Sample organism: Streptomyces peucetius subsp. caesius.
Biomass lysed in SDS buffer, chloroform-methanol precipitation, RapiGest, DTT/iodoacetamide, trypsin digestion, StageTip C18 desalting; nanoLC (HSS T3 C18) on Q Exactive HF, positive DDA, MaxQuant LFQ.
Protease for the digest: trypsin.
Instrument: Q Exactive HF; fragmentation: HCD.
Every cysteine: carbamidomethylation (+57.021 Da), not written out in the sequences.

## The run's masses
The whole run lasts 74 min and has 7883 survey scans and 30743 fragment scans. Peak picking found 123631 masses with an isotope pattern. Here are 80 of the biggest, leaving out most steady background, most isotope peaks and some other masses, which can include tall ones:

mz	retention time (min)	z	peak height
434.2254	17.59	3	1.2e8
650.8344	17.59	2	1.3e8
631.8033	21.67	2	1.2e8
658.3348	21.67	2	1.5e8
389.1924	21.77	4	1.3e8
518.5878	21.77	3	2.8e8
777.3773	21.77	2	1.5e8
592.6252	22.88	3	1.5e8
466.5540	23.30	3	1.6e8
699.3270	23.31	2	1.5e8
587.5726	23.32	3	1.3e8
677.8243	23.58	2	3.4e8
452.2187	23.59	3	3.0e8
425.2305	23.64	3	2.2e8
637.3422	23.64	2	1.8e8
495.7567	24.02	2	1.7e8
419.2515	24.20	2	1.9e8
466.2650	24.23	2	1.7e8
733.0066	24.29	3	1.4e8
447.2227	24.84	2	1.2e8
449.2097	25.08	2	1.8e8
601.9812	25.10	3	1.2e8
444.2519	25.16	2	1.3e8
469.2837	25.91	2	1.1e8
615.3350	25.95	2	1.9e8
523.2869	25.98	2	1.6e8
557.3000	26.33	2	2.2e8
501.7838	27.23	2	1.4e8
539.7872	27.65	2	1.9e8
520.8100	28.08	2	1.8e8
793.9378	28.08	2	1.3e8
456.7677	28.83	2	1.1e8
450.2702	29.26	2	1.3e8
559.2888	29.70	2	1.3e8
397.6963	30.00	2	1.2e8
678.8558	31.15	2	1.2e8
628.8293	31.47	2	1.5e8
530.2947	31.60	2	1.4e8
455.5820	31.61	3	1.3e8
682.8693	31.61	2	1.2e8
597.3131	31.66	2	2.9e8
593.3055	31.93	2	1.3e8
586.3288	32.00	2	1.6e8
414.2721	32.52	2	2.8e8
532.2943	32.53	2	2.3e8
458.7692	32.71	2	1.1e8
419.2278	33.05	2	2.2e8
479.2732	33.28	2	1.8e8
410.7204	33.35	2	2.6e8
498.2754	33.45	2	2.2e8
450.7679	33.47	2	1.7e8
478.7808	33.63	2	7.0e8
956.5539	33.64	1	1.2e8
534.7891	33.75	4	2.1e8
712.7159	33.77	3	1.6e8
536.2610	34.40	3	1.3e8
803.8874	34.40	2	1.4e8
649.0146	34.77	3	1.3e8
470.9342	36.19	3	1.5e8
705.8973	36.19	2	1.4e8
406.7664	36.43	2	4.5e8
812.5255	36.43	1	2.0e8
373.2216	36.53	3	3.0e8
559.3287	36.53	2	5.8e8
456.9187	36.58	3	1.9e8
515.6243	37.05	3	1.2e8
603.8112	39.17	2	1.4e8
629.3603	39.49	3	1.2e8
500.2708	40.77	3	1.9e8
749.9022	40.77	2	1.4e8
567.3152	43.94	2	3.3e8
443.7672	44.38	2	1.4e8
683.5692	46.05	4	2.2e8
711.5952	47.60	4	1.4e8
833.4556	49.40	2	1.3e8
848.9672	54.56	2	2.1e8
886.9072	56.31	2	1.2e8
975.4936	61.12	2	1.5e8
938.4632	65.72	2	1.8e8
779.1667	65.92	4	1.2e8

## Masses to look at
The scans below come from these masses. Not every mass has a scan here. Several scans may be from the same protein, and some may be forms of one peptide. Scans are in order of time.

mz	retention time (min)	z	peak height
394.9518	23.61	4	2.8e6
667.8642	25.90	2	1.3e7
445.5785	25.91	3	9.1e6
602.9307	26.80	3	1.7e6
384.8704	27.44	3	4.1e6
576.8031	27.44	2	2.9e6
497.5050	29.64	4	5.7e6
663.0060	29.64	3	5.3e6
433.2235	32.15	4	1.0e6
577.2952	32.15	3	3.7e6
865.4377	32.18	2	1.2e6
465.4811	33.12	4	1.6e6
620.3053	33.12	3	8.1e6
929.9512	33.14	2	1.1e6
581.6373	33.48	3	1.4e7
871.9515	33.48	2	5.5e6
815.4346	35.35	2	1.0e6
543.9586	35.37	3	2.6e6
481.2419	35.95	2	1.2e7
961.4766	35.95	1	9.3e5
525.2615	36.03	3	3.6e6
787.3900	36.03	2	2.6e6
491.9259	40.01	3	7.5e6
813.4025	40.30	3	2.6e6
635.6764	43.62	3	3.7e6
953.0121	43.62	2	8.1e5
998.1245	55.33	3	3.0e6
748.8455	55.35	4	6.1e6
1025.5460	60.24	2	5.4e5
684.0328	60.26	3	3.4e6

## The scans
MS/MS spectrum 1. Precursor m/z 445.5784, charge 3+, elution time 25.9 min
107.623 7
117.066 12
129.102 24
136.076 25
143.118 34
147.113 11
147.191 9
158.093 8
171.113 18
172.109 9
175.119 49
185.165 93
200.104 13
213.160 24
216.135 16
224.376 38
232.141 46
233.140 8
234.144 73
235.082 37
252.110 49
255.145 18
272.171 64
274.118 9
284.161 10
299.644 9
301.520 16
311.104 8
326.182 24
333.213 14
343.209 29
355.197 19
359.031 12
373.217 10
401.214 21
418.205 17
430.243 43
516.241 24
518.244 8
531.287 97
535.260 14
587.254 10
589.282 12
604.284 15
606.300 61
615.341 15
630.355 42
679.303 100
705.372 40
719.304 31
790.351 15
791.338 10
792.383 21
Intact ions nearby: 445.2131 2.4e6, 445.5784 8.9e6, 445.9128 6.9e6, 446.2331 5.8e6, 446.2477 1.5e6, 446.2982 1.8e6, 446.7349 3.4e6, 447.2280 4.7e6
What each peak is: [(175.119, "y1"), (343.209, "y3"), (172.109, "y3²⁺"), (430.243, "y4"), (531.287, "y5"), (630.355, "y6"), (252.110, "b2"), (535.260, "b5"), (606.300, "b6"), (705.372, "b7"), (158.093, "y1-NH3"), (326.182, "y3-NH3"), (235.082, "b2-NH3"), (518.244, "b5-NH3"), (589.282, "b6-NH3"), (284.161, "internal-PSV"), (355.197, "internal-PSVA")]
Possible identities:
1) NHPSVAVVTSPAR: very strong, 98%
From: Bifunctional purine biosynthesis protein PurH (purH, A0ABY6IB58)

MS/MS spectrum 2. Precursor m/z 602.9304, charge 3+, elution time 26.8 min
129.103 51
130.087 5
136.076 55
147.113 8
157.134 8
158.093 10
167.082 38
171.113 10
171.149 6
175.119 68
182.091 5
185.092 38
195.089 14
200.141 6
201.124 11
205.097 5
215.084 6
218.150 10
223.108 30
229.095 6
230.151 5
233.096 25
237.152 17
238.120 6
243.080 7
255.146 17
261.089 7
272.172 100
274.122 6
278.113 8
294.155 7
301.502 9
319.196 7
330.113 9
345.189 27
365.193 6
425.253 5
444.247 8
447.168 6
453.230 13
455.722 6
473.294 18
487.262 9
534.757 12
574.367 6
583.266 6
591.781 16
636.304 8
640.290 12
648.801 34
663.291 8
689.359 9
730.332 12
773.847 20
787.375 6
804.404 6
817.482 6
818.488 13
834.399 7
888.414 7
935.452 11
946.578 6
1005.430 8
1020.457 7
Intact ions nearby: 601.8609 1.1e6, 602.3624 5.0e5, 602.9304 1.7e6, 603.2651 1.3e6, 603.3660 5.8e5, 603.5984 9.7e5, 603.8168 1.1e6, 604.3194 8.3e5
What each peak is: [(175.119, "y1"), (473.294, "y4"), (237.152, "y4²⁺"), (689.359, "y6"), (345.189, "y6²⁺"), (804.404, "y7"), (453.230, "y8²⁺"), (534.757, "y9²⁺"), (591.781, "y10²⁺"), (648.801, "y11²⁺"), (730.332, "y12²⁺"), (773.847, "y13²⁺"), (261.089, "b2"), (158.093, "y1-NH3"), (787.375, "y7-NH3"), (888.414, "y8-NH3"), (583.266, "y10-NH3²⁺"), (640.290, "y11-NH3²⁺"), (243.080, "b2-H2O"), (330.113, "b3-H2O"), (233.096, "a2"), (229.095, "internal-NN"), (278.113, "internal-YN"), (136.076, "immonium Y")]
Possible identities:
1) EMSYNNYTDTDAARR: very strong, 99%
From: Bifunctional purine biosynthesis protein PurH (purH, A0ABY6IB58)

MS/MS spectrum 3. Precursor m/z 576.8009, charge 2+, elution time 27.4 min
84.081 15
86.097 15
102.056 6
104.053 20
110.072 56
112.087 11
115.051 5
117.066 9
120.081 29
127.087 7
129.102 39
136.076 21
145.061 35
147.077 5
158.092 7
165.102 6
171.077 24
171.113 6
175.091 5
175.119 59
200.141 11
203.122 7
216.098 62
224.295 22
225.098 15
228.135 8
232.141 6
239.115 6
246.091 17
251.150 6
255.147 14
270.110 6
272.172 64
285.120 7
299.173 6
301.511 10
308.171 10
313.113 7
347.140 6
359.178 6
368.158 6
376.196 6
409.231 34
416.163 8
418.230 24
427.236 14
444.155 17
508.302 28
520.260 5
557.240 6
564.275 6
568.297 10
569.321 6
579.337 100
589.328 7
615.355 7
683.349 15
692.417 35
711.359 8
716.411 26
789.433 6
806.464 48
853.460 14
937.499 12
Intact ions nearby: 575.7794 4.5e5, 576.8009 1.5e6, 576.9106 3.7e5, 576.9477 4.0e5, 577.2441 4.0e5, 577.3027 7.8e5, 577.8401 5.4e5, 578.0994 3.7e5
What each peak is: [(175.119, "y1"), (272.172, "y2"), (409.231, "y3"), (508.302, "y4"), (579.337, "y5"), (692.417, "y6"), (806.464, "y7"), (937.499, "y8"), (145.061, "b2"), (216.098, "b3"), (347.140, "b4"), (158.092, "y1-NH3"), (255.147, "y2-NH3"), (789.433, "y7-NH3"), (444.155, "b5-NH3"), (557.240, "b6-NH3"), (117.066, "a2"), (171.113, "internal-AV"), (200.141, "internal-NI-CO"), (228.135, "internal-NI"), (246.091, "internal-MN"), (299.173, "internal-NIA"), (308.171, "internal-AVH"), (359.178, "internal-MNI"), (86.097, "immonium L/I"), (104.053, "immonium M"), (110.072, "immonium H"), (112.087, "immonium R-NH3")]
Possible identities:
1) SGAMNIAVHPR: very strong, 99%
From: RNA polymerase-binding protein RbpA (rbpA, A0ABY6I4U8)

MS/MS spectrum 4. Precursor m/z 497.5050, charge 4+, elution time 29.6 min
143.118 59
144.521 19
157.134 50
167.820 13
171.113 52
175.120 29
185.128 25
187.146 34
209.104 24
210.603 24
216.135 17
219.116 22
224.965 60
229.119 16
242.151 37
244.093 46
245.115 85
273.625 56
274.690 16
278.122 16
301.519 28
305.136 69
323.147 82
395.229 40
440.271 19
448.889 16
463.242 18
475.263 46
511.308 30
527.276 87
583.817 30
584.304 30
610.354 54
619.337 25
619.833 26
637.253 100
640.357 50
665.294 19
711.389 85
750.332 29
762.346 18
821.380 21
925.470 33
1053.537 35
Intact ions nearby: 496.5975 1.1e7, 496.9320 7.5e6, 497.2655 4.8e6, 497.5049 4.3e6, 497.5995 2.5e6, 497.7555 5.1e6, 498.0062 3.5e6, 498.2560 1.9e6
What each peak is: [(440.271, "y3"), (511.308, "y4"), (640.357, "y5"), (711.389, "y6"), (925.470, "y8"), (463.242, "y8²⁺"), (1053.537, "y10"), (527.276, "y10²⁺"), (583.817, "y11²⁺"), (619.337, "y12²⁺"), (209.104, "b2"), (323.147, "b3"), (210.603, "b4²⁺"), (637.253, "b6"), (750.332, "b7"), (821.380, "b8"), (305.136, "b3-H2O"), (143.118, "internal-GI-CO"), (157.134, "internal-IA-CO"), (171.113, "internal-GI"), (185.128, "internal-IA"), (242.151, "internal-GIA"), (244.093, "internal-GAD"), (619.833, "y12²⁺ M+1")]
Possible identities:
1) HANPCGIAIGADVAEAHRK: very strong, 99%
From: Bifunctional purine biosynthesis protein PurH (purH, A0ABY6IB58)

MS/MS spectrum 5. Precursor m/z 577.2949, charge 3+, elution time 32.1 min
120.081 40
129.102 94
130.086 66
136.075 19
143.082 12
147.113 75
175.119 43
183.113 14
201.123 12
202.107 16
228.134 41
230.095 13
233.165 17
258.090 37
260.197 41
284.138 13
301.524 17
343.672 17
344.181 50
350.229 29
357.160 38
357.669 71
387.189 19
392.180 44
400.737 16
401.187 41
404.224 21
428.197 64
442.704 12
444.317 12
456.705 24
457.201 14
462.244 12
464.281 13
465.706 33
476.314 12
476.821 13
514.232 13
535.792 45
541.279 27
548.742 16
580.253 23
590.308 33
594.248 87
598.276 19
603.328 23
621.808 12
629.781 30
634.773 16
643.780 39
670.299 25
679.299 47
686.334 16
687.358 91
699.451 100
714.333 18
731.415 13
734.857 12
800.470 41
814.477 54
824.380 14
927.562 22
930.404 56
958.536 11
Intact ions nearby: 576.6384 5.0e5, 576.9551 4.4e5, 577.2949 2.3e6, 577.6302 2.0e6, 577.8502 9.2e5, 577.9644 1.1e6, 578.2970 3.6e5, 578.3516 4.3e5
What each peak is: [(147.113, "y1"), (260.197, "y2"), (444.317, "y4"), (800.470, "y7"), (400.737, "y7²⁺"), (462.244, "b4"), (714.333, "b6"), (357.669, "b6²⁺"), (401.187, "b7²⁺"), (930.404, "b8"), (465.706, "b8²⁺"), (514.232, "b9²⁺"), (594.248, "b10²⁺"), (643.780, "b11²⁺"), (679.299, "b12²⁺"), (129.102, "y1-H2O"), (130.086, "y1-NH3"), (392.180, "b7-H2O²⁺"), (456.705, "b8-H2O²⁺"), (634.773, "b11-H2O²⁺"), (670.299, "b12-H2O²⁺"), (686.334, "a6"), (357.160, "internal-PCV"), (428.197, "internal-PCVA"), (541.279, "internal-PCVAI"), (136.075, "immonium Y")]
Possible identities:
1) RAAYDHSEPCVAIIK: very strong, 99%
From: Bifunctional purine biosynthesis protein PurH (purH, A0ABY6IB58)
Probably co-isolated: AGVIDPVKVTR, 2+, precursor 577.85. Ions: y1 175.119, b3 228.134, y6 699.451, y7 814.477, y8 927.562

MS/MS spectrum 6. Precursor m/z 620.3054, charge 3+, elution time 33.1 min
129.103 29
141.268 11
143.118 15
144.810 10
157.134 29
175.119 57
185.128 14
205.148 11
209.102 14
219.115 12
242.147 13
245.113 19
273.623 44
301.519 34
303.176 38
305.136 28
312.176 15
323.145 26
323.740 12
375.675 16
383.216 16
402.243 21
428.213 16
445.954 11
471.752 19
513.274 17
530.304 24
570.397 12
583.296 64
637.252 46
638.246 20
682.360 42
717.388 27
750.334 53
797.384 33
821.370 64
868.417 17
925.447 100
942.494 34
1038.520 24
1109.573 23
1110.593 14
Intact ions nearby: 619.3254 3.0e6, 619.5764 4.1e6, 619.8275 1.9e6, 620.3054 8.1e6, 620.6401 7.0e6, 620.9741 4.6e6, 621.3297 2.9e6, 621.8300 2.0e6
Compared with scan 4, the neutral mass is about 128.10 Da lighter. The peaks in common include that scan's b2, b3, b6, b7 and b8. Moved by the same mass: that scan's y3 to 312.176 (y2 here), y4 to 383.216 (y3 here), y6 to 583.296 (y5 here), y8 to 797.384 (y7 here), y10 to 925.447 (y9 here).
What each peak is: [(175.119, "y1"), (312.176, "y2"), (383.216, "y3"), (583.296, "y5"), (682.360, "y6"), (797.384, "y7"), (868.417, "y8"), (925.447, "y9"), (1038.520, "y10"), (1109.573, "y11"), (209.102, "b2"), (323.145, "b3"), (637.252, "b6"), (750.334, "b7"), (375.675, "b7²⁺"), (821.370, "b8"), (305.136, "b3-H2O"), (157.134, "internal-IA-CO"), (185.128, "internal-IA")]
Possible identities:
1) HANPCGIAIGADVAEAHR: very strong, 99%
From: Bifunctional purine biosynthesis protein PurH (purH, A0ABY6IB58)

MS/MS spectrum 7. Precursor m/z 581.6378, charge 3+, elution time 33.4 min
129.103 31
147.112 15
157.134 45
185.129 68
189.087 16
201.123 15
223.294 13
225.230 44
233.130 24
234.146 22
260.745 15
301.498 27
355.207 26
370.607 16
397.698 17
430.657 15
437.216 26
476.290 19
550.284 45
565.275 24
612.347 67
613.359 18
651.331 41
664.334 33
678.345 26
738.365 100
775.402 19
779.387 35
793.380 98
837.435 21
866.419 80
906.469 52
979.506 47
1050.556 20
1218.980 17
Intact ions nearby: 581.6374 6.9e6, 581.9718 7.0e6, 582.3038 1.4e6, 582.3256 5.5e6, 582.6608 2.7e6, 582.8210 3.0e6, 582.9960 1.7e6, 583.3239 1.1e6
What each peak is: [(147.112, "y1"), (234.146, "y2"), (550.284, "y6"), (651.331, "y7"), (738.365, "y8"), (837.435, "y9"), (437.216, "b4"), (565.275, "b6"), (664.334, "b7"), (793.380, "b8"), (906.469, "b9"), (129.103, "y1-H2O")]
Possible identities:
1) GLHEAGVELVSTGSTASK: very strong, 99%
From: Bifunctional purine biosynthesis protein PurH (purH, A0ABY6IB58)

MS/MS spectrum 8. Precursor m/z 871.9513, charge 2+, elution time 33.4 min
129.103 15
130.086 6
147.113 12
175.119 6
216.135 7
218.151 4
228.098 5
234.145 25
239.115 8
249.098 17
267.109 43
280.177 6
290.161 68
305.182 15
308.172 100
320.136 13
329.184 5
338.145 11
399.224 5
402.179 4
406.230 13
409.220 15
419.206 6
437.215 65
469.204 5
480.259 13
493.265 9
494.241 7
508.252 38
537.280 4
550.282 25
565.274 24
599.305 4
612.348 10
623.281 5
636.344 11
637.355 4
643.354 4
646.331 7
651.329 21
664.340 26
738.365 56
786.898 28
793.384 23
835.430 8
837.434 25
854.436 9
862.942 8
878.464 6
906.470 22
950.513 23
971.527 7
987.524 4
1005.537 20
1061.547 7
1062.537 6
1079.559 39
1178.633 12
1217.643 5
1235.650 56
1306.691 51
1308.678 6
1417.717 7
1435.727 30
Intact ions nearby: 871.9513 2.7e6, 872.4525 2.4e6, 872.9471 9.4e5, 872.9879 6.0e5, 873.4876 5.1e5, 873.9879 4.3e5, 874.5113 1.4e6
Same neutral mass as scan 7, at another charge and at about the same time. The peaks in common include scan 7's b8, b9, y1, y2, y6, y7, y8 and y9.
What each peak is: [(147.113, "y1"), (234.145, "y2"), (305.182, "y3"), (406.230, "y4"), (493.265, "y5"), (550.282, "y6"), (651.329, "y7"), (738.365, "y8"), (837.434, "y9"), (950.513, "y10"), (1079.559, "y11"), (1178.633, "y12"), (1235.650, "y13"), (1306.691, "y14"), (1435.727, "y15"), (786.898, "y16²⁺"), (308.172, "b3"), (437.215, "b4"), (508.252, "b5"), (565.274, "b6"), (664.340, "b7"), (793.384, "b8"), (906.470, "b9"), (1005.537, "b10"), (129.103, "y1-H2O"), (130.086, "y1-NH3"), (216.135, "y2-H2O"), (1061.547, "y11-H2O"), (1062.537, "y11-NH3"), (1217.643, "y13-H2O"), (1417.717, "y15-H2O"), (290.161, "b3-H2O"), (419.206, "b4-H2O"), (646.331, "b7-H2O"), (987.524, "b10-H2O"), (280.177, "a3"), (409.220, "a4"), (480.259, "a5"), (537.280, "a6"), (636.344, "a7"), (862.942, "precursor-H2O²⁺"), (239.115, "internal-HE-CO"), (249.098, "internal-HE-H2O"), (267.109, "internal-HE"), (320.136, "internal-HEA-H2O"), (338.145, "internal-HEA"), (399.224, "internal-GVEL")]
Possible identities:
1) GLHEAGVELVSTGSTASK: very strong, 99%
From: Bifunctional purine biosynthesis protein PurH (purH, A0ABY6IB58)

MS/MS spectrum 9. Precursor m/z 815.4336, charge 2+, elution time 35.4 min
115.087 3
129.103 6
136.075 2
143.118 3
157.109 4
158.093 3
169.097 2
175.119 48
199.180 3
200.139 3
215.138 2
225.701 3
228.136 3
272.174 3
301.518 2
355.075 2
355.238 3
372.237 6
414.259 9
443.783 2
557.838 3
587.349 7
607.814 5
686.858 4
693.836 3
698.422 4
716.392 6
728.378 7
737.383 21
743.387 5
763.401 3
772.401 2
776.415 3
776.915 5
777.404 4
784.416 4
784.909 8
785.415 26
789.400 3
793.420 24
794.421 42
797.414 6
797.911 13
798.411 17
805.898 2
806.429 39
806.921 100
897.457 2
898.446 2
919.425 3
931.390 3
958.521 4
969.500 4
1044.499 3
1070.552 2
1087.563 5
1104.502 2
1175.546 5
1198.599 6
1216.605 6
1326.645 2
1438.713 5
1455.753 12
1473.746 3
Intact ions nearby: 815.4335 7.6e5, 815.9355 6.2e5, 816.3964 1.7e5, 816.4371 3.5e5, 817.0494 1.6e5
What each peak is: [(175.119, "y1"), (587.349, "y5"), (716.392, "y6"), (958.521, "y8"), (1087.563, "y9"), (1216.605, "y10"), (686.858, "y11²⁺"), (1473.746, "y12"), (737.383, "y12²⁺"), (414.259, "b3"), (785.415, "b6"), (1455.753, "b12"), (728.378, "b12²⁺"), (157.109, "y1-H2O"), (158.093, "y1-NH3"), (1070.552, "y9-NH3"), (1198.599, "y10-H2O"), (897.457, "b7-NH3"), (1438.713, "b12-NH3"), (806.429, "precursor-H2O²⁺"), (806.921, "precursor-NH3²⁺")]
Possible identities:
1) RTREELEEVLAER: very strong, 99%
From: RNA polymerase-binding protein RbpA (rbpA, A0ABY6I4U8)

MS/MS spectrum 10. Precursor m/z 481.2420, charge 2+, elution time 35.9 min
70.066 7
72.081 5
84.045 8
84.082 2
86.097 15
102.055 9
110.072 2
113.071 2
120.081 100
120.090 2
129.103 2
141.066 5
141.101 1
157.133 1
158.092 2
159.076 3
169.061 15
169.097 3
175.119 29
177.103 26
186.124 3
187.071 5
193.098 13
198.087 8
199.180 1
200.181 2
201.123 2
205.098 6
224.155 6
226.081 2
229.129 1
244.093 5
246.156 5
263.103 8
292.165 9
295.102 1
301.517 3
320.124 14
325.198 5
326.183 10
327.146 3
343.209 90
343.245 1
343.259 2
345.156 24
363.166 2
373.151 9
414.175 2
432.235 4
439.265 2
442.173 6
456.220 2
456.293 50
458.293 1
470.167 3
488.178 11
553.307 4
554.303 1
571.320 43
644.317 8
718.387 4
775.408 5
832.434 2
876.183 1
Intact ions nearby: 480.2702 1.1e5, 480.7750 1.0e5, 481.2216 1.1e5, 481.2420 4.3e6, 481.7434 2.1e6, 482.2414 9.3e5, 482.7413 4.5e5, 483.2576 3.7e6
What each peak is: [(175.119, "y1"), (246.156, "y2"), (343.209, "y3"), (456.293, "y4"), (571.320, "y5"), (718.387, "y6"), (775.408, "y7"), (832.434, "y8"), (187.071, "b2"), (244.093, "b3"), (158.092, "y1-NH3"), (229.129, "y2-NH3"), (325.198, "y3-H2O"), (326.183, "y3-NH3"), (439.265, "y4-NH3"), (553.307, "y5-H2O"), (169.061, "b2-H2O"), (226.081, "b3-H2O"), (373.151, "b4-H2O"), (488.178, "b5-H2O"), (102.055, "a1"), (159.076, "a2"), (141.101, "internal-PA-CO"), (169.097, "internal-PA"), (177.103, "internal-GF-CO"), (205.098, "internal-GF"), (263.103, "internal-FD"), (320.124, "internal-GFD"), (70.066, "immonium P"), (84.045, "immonium E-H2O"), (86.097, "immonium L/I"), (120.081, "immonium F")]
Possible identities:
1) EGGFDLPAR: very strong, 99%
From: Bifunctional purine biosynthesis protein PurH (purH, A0ABY6IB58)

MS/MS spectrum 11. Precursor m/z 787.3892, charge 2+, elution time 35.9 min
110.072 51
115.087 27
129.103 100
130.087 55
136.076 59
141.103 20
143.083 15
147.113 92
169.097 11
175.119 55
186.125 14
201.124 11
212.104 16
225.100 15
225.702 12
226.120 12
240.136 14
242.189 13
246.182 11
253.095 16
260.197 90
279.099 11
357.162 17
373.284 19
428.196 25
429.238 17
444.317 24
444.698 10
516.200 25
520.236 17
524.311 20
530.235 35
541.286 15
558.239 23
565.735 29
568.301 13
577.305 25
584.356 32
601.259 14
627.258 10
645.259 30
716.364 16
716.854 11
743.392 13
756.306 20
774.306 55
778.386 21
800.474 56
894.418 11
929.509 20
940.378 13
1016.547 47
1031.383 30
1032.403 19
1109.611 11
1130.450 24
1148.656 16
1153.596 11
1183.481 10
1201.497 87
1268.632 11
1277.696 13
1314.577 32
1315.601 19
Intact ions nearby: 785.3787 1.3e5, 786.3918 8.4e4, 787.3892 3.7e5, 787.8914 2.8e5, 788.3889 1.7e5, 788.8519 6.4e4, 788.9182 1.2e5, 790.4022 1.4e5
Compared with scan 5, this peptide measures about 156.10 Da lighter. The peaks in common include that scan's y1, y2, y4 and y7. Moved by the same mass, divided by the ion's charge: that scan's b6 to 558.239 (b5 here), b8 to 774.306 (b7 here), b10²⁺ to 516.200 (b9²⁺ here), b11²⁺ to 565.735 (b10²⁺ here), b12²⁺ to 601.259 (b11²⁺ here).
What each peak is: [(147.113, "y1"), (260.197, "y2"), (373.284, "y3"), (444.317, "y4"), (800.474, "y7"), (929.509, "y8"), (1016.547, "y9"), (1153.596, "y10"), (577.305, "y10²⁺"), (1268.632, "y11"), (716.364, "y12²⁺"), (143.083, "b2"), (558.239, "b5"), (645.259, "b6"), (774.306, "b7"), (1031.383, "b9"), (516.200, "b9²⁺"), (1130.450, "b10"), (565.735, "b10²⁺"), (1201.497, "b11"), (601.259, "b11²⁺"), (1314.577, "b12"), (129.103, "y1-H2O"), (130.087, "y1-NH3"), (242.189, "y2-H2O"), (568.301, "y10-H2O²⁺"), (627.258, "b6-H2O"), (756.306, "b7-H2O"), (1183.481, "b11-H2O"), (115.087, "a2"), (530.235, "a5"), (778.386, "precursor-H2O²⁺"), (225.100, "internal-HS"), (253.095, "internal-DH"), (279.099, "internal-YD"), (357.162, "internal-PCV"), (428.196, "internal-PCVA"), (110.072, "immonium H"), (136.076, "immonium Y")]
Possible identities:
1) AAYDHSEPCVAIIK: very strong, 99%
From: Bifunctional purine biosynthesis protein PurH (purH, A0ABY6IB58)

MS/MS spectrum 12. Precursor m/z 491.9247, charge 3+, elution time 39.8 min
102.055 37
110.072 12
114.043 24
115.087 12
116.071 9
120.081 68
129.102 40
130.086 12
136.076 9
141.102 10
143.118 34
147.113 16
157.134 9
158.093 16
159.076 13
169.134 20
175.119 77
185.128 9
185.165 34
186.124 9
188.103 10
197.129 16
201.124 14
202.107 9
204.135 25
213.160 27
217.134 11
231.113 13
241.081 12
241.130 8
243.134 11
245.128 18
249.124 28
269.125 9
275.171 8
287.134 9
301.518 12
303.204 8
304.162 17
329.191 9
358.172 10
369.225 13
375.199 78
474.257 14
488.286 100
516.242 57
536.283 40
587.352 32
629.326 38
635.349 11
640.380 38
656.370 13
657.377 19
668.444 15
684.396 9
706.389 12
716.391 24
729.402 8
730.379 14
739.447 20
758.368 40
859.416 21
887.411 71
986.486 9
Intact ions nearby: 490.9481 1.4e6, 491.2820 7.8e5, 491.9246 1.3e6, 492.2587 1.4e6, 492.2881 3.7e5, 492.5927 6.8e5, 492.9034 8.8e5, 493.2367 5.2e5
Against scan 9, the neutral mass is about 156.10 Da lighter. Shared peaks include that scan's y1, y5 and y6. Moved by the same mass: scan 9's b6 to 629.326 (b5 here).
What each peak is: [(175.119, "y1"), (304.162, "y2"), (375.199, "y3"), (188.103, "y3²⁺"), (488.286, "y4"), (587.352, "y5"), (716.391, "y6"), (516.242, "b4"), (629.326, "b5"), (758.368, "b6"), (887.411, "b7"), (986.486, "b8"), (158.093, "y1-NH3"), (287.134, "y2-NH3"), (358.172, "y3-NH3"), (241.130, "b2-NH3"), (730.379, "a6"), (859.416, "a7"), (157.134, "internal-LA-CO"), (185.128, "internal-LA"), (185.165, "internal-VL-CO"), (213.160, "internal-VL"), (243.134, "internal-EL"), (102.055, "immonium E")]
Possible identities:
1) TREELEEVLAER: very strong, 99%
From: RNA polymerase-binding protein RbpA (rbpA, A0ABY6I4U8)
Probably co-isolated: EFAVGGFAGK, 2+, precursor 491.75. Ions: y1 147.113, y2 204.135, y3 275.171, y6 536.283, y7 635.349, y8 706.389

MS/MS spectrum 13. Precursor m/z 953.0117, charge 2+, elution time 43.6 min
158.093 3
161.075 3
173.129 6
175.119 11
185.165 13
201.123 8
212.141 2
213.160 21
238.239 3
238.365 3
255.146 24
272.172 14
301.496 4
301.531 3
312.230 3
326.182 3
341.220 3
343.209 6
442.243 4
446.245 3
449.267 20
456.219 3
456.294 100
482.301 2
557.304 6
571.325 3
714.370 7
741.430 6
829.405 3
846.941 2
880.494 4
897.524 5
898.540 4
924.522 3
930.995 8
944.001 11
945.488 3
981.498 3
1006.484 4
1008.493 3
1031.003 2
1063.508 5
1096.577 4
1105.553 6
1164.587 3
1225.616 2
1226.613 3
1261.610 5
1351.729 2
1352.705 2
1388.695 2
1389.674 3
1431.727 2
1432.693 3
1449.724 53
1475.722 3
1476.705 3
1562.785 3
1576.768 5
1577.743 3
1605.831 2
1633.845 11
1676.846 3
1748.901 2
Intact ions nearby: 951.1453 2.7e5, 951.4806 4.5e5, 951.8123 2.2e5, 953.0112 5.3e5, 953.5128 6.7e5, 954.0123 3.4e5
What each peak is: [(175.119, "y1"), (272.172, "y2"), (343.209, "y3"), (456.294, "y4"), (571.325, "y5"), (741.430, "y7"), (897.524, "y8"), (449.267, "y8²⁺"), (557.304, "y10²⁺"), (213.160, "b2"), (312.230, "b3"), (1008.493, "b9"), (1164.587, "b10"), (1449.724, "b13"), (1633.845, "b15"), (158.093, "y1-NH3"), (255.146, "y2-NH3"), (326.182, "y3-NH3"), (880.494, "y8-NH3"), (1096.577, "y10-NH3"), (1225.616, "y11-NH3"), (1388.695, "y12-NH3"), (1475.722, "y13-NH3"), (1576.768, "y14-NH3"), (482.301, "b5-H2O"), (1432.693, "b13-NH3"), (185.165, "a2"), (944.001, "precursor-H2O²⁺"), (173.129, "internal-VT-CO"), (201.123, "internal-VT"), (442.243, "internal-DRGI"), (1226.613, "y11-NH3 M+1")]
Possible identities:
1) LVVTSYETDRGIDLAPR: very strong, 99%
From: RNA polymerase-binding protein RbpA (rbpA, A0ABY6I4U8)

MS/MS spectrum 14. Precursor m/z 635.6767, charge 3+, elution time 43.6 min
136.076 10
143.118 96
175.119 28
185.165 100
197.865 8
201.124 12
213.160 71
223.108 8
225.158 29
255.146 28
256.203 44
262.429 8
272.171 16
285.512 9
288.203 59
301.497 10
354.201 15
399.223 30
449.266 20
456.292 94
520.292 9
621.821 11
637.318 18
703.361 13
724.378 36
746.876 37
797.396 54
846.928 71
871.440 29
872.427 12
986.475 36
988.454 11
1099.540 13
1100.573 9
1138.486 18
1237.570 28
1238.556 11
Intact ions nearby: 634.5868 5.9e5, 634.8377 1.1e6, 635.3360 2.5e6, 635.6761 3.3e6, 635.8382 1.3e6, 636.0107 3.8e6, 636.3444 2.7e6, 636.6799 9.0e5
The same neutral mass as scan 13, at another charge and at about the same time. Recurring here: scan 13's b2, y1, y2, y4 and y8²⁺.
What each peak is: [(175.119, "y1"), (272.171, "y2"), (456.292, "y4"), (449.266, "y8²⁺"), (621.821, "y11²⁺"), (703.361, "y12²⁺"), (746.876, "y13²⁺"), (797.396, "y14²⁺"), (846.928, "y15²⁺"), (213.160, "b2"), (255.146, "y2-NH3"), (185.165, "a2"), (201.124, "internal-VT"), (399.223, "internal-GIDL"), (136.076, "immonium Y")]
Possible identities:
1) LVVTSYETDRGIDLAPR: very strong, 99%
From: RNA polymerase-binding protein RbpA (rbpA, A0ABY6I4U8)

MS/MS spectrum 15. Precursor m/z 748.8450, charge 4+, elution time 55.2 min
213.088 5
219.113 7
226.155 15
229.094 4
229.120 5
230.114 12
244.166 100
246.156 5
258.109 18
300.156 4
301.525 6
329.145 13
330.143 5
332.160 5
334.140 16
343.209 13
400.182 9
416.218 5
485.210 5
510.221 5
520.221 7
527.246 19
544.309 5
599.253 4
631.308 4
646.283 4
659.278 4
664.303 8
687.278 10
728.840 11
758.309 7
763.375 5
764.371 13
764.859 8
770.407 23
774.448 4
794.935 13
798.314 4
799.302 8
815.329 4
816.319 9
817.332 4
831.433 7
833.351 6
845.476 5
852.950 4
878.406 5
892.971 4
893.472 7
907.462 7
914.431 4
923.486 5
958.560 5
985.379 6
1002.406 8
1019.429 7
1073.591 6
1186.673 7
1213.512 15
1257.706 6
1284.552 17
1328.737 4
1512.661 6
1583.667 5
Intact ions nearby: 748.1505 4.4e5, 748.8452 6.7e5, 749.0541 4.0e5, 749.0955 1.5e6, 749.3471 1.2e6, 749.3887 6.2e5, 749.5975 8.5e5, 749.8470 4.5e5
What each peak is: [(244.166, "y2"), (416.218, "y4"), (544.309, "y5"), (770.407, "y7"), (907.462, "y8"), (728.840, "y13²⁺"), (764.371, "y14²⁺"), (878.406, "y16²⁺"), (229.094, "b2"), (485.210, "b4"), (599.253, "b5"), (833.351, "b7"), (1019.429, "b8"), (226.155, "y2-H2O"), (815.329, "b7-H2O"), (816.319, "b7-NH3"), (1002.406, "b8-NH3"), (300.156, "internal-ADI"), (330.143, "internal-QNS"), (334.140, "internal-FAD"), (520.221, "internal-WFAD"), (527.246, "internal-PEKGD")]
Possible identities:
1) NNQQNSFWFADIAGYDDVHPEKGDPK: very strong, 99%

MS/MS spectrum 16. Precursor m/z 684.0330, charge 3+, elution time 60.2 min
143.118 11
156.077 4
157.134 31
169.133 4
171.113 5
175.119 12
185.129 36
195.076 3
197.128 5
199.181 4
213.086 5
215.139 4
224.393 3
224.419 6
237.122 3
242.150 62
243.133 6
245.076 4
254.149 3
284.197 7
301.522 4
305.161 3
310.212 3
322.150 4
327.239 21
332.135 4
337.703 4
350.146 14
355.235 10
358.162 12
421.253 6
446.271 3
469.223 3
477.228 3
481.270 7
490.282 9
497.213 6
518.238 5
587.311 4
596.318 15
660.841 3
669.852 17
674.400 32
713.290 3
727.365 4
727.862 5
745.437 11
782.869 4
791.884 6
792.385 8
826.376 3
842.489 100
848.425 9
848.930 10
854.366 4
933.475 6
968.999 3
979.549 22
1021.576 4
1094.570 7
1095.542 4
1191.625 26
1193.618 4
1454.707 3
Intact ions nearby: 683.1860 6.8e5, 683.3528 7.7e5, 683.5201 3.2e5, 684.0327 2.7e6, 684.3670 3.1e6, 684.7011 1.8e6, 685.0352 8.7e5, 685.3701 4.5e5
What each peak is: [(175.119, "y1"), (421.253, "y3"), (674.400, "y6"), (337.703, "y6²⁺"), (745.437, "y7"), (842.489, "y8"), (979.549, "y9"), (490.282, "y9²⁺"), (1094.570, "y10"), (1191.625, "y11"), (596.318, "y11²⁺"), (669.852, "y12²⁺"), (727.365, "y13²⁺"), (791.884, "y14²⁺"), (848.425, "y15²⁺"), (933.475, "y17²⁺"), (968.999, "y18²⁺"), (185.129, "b2"), (242.150, "b3"), (355.235, "b4"), (305.161, "y2-NH3"), (587.311, "y11-H2O²⁺"), (660.841, "y12-H2O²⁺"), (157.134, "a2"), (327.239, "a4"), (143.118, "internal-GL-CO"), (171.113, "internal-GL"), (213.086, "internal-PD"), (215.139, "internal-LE-CO"), (243.133, "internal-LE"), (245.076, "internal-ED"), (254.149, "internal-PGV"), (284.197, "internal-GLL"), (350.146, "internal-PDH"), (358.162, "internal-LED"), (497.213, "internal-FPDH"), (518.238, "internal-PDHPA"), (727.862, "y13²⁺ M+1"), (792.385, "y14²⁺ M+1"), (848.930, "y15²⁺ M+1")]
Possible identities:
1) IAGLLEDFPDHPAPGVVFR: very strong, 99%

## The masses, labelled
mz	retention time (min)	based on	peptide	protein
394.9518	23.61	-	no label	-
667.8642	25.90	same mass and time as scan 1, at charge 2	NHPSVAVVTSPAR	purH
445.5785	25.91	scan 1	NHPSVAVVTSPAR	purH
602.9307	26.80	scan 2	EMSYNNYTDTDAARR	purH
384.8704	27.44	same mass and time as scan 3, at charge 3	SGAMNIAVHPR	rbpA
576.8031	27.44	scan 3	SGAMNIAVHPR	rbpA
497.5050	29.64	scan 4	HANPCGIAIGADVAEAHRK	purH
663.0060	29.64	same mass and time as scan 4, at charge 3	HANPCGIAIGADVAEAHRK	purH
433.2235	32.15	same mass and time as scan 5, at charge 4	RAAYDHSEPCVAIIK	purH
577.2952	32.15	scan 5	RAAYDHSEPCVAIIK	purH
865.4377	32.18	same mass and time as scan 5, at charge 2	RAAYDHSEPCVAIIK	purH
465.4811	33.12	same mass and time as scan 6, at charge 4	HANPCGIAIGADVAEAHR	purH
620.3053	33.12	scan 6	HANPCGIAIGADVAEAHR	purH
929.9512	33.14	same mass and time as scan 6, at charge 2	HANPCGIAIGADVAEAHR	purH
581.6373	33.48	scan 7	GLHEAGVELVSTGSTASK	purH
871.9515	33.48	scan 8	GLHEAGVELVSTGSTASK	purH
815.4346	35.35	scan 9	RTREELEEVLAER	rbpA
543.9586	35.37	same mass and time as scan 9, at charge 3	RTREELEEVLAER	rbpA
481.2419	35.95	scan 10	EGGFDLPAR	purH
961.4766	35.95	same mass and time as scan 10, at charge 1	EGGFDLPAR	purH
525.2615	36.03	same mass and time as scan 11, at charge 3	AAYDHSEPCVAIIK	purH
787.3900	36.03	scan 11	AAYDHSEPCVAIIK	purH
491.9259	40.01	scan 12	TREELEEVLAER	rbpA
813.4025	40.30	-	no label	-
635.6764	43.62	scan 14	LVVTSYETDRGIDLAPR	rbpA
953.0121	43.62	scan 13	LVVTSYETDRGIDLAPR	rbpA
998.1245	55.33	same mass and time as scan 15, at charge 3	NNQQNSFWFADIAGYDDVHPEKGDPK	-
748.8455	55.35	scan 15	NNQQNSFWFADIAGYDDVHPEKGDPK	-
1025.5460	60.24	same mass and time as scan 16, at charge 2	IAGLLEDFPDHPAPGVVFR	-
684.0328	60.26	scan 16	IAGLLEDFPDHPAPGVVFR	-

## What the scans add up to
- Scans 1, 2, 4, 5, 6, 7, 8, 10 and 11: 8 peptides of Bifunctional purine biosynthesis protein PurH (purH, A0ABY6IB58). These scans cover residues 30-47, 145-157, 167-175 and 253-300 of its 521 residues.
- Scans 3, 9, 12, 13 and 14: 4 peptides of RNA polymerase-binding protein RbpA (rbpA, A0ABY6I4U8). These scans cover residues 11-27, 90-102 and 108-118 of its 124 residues.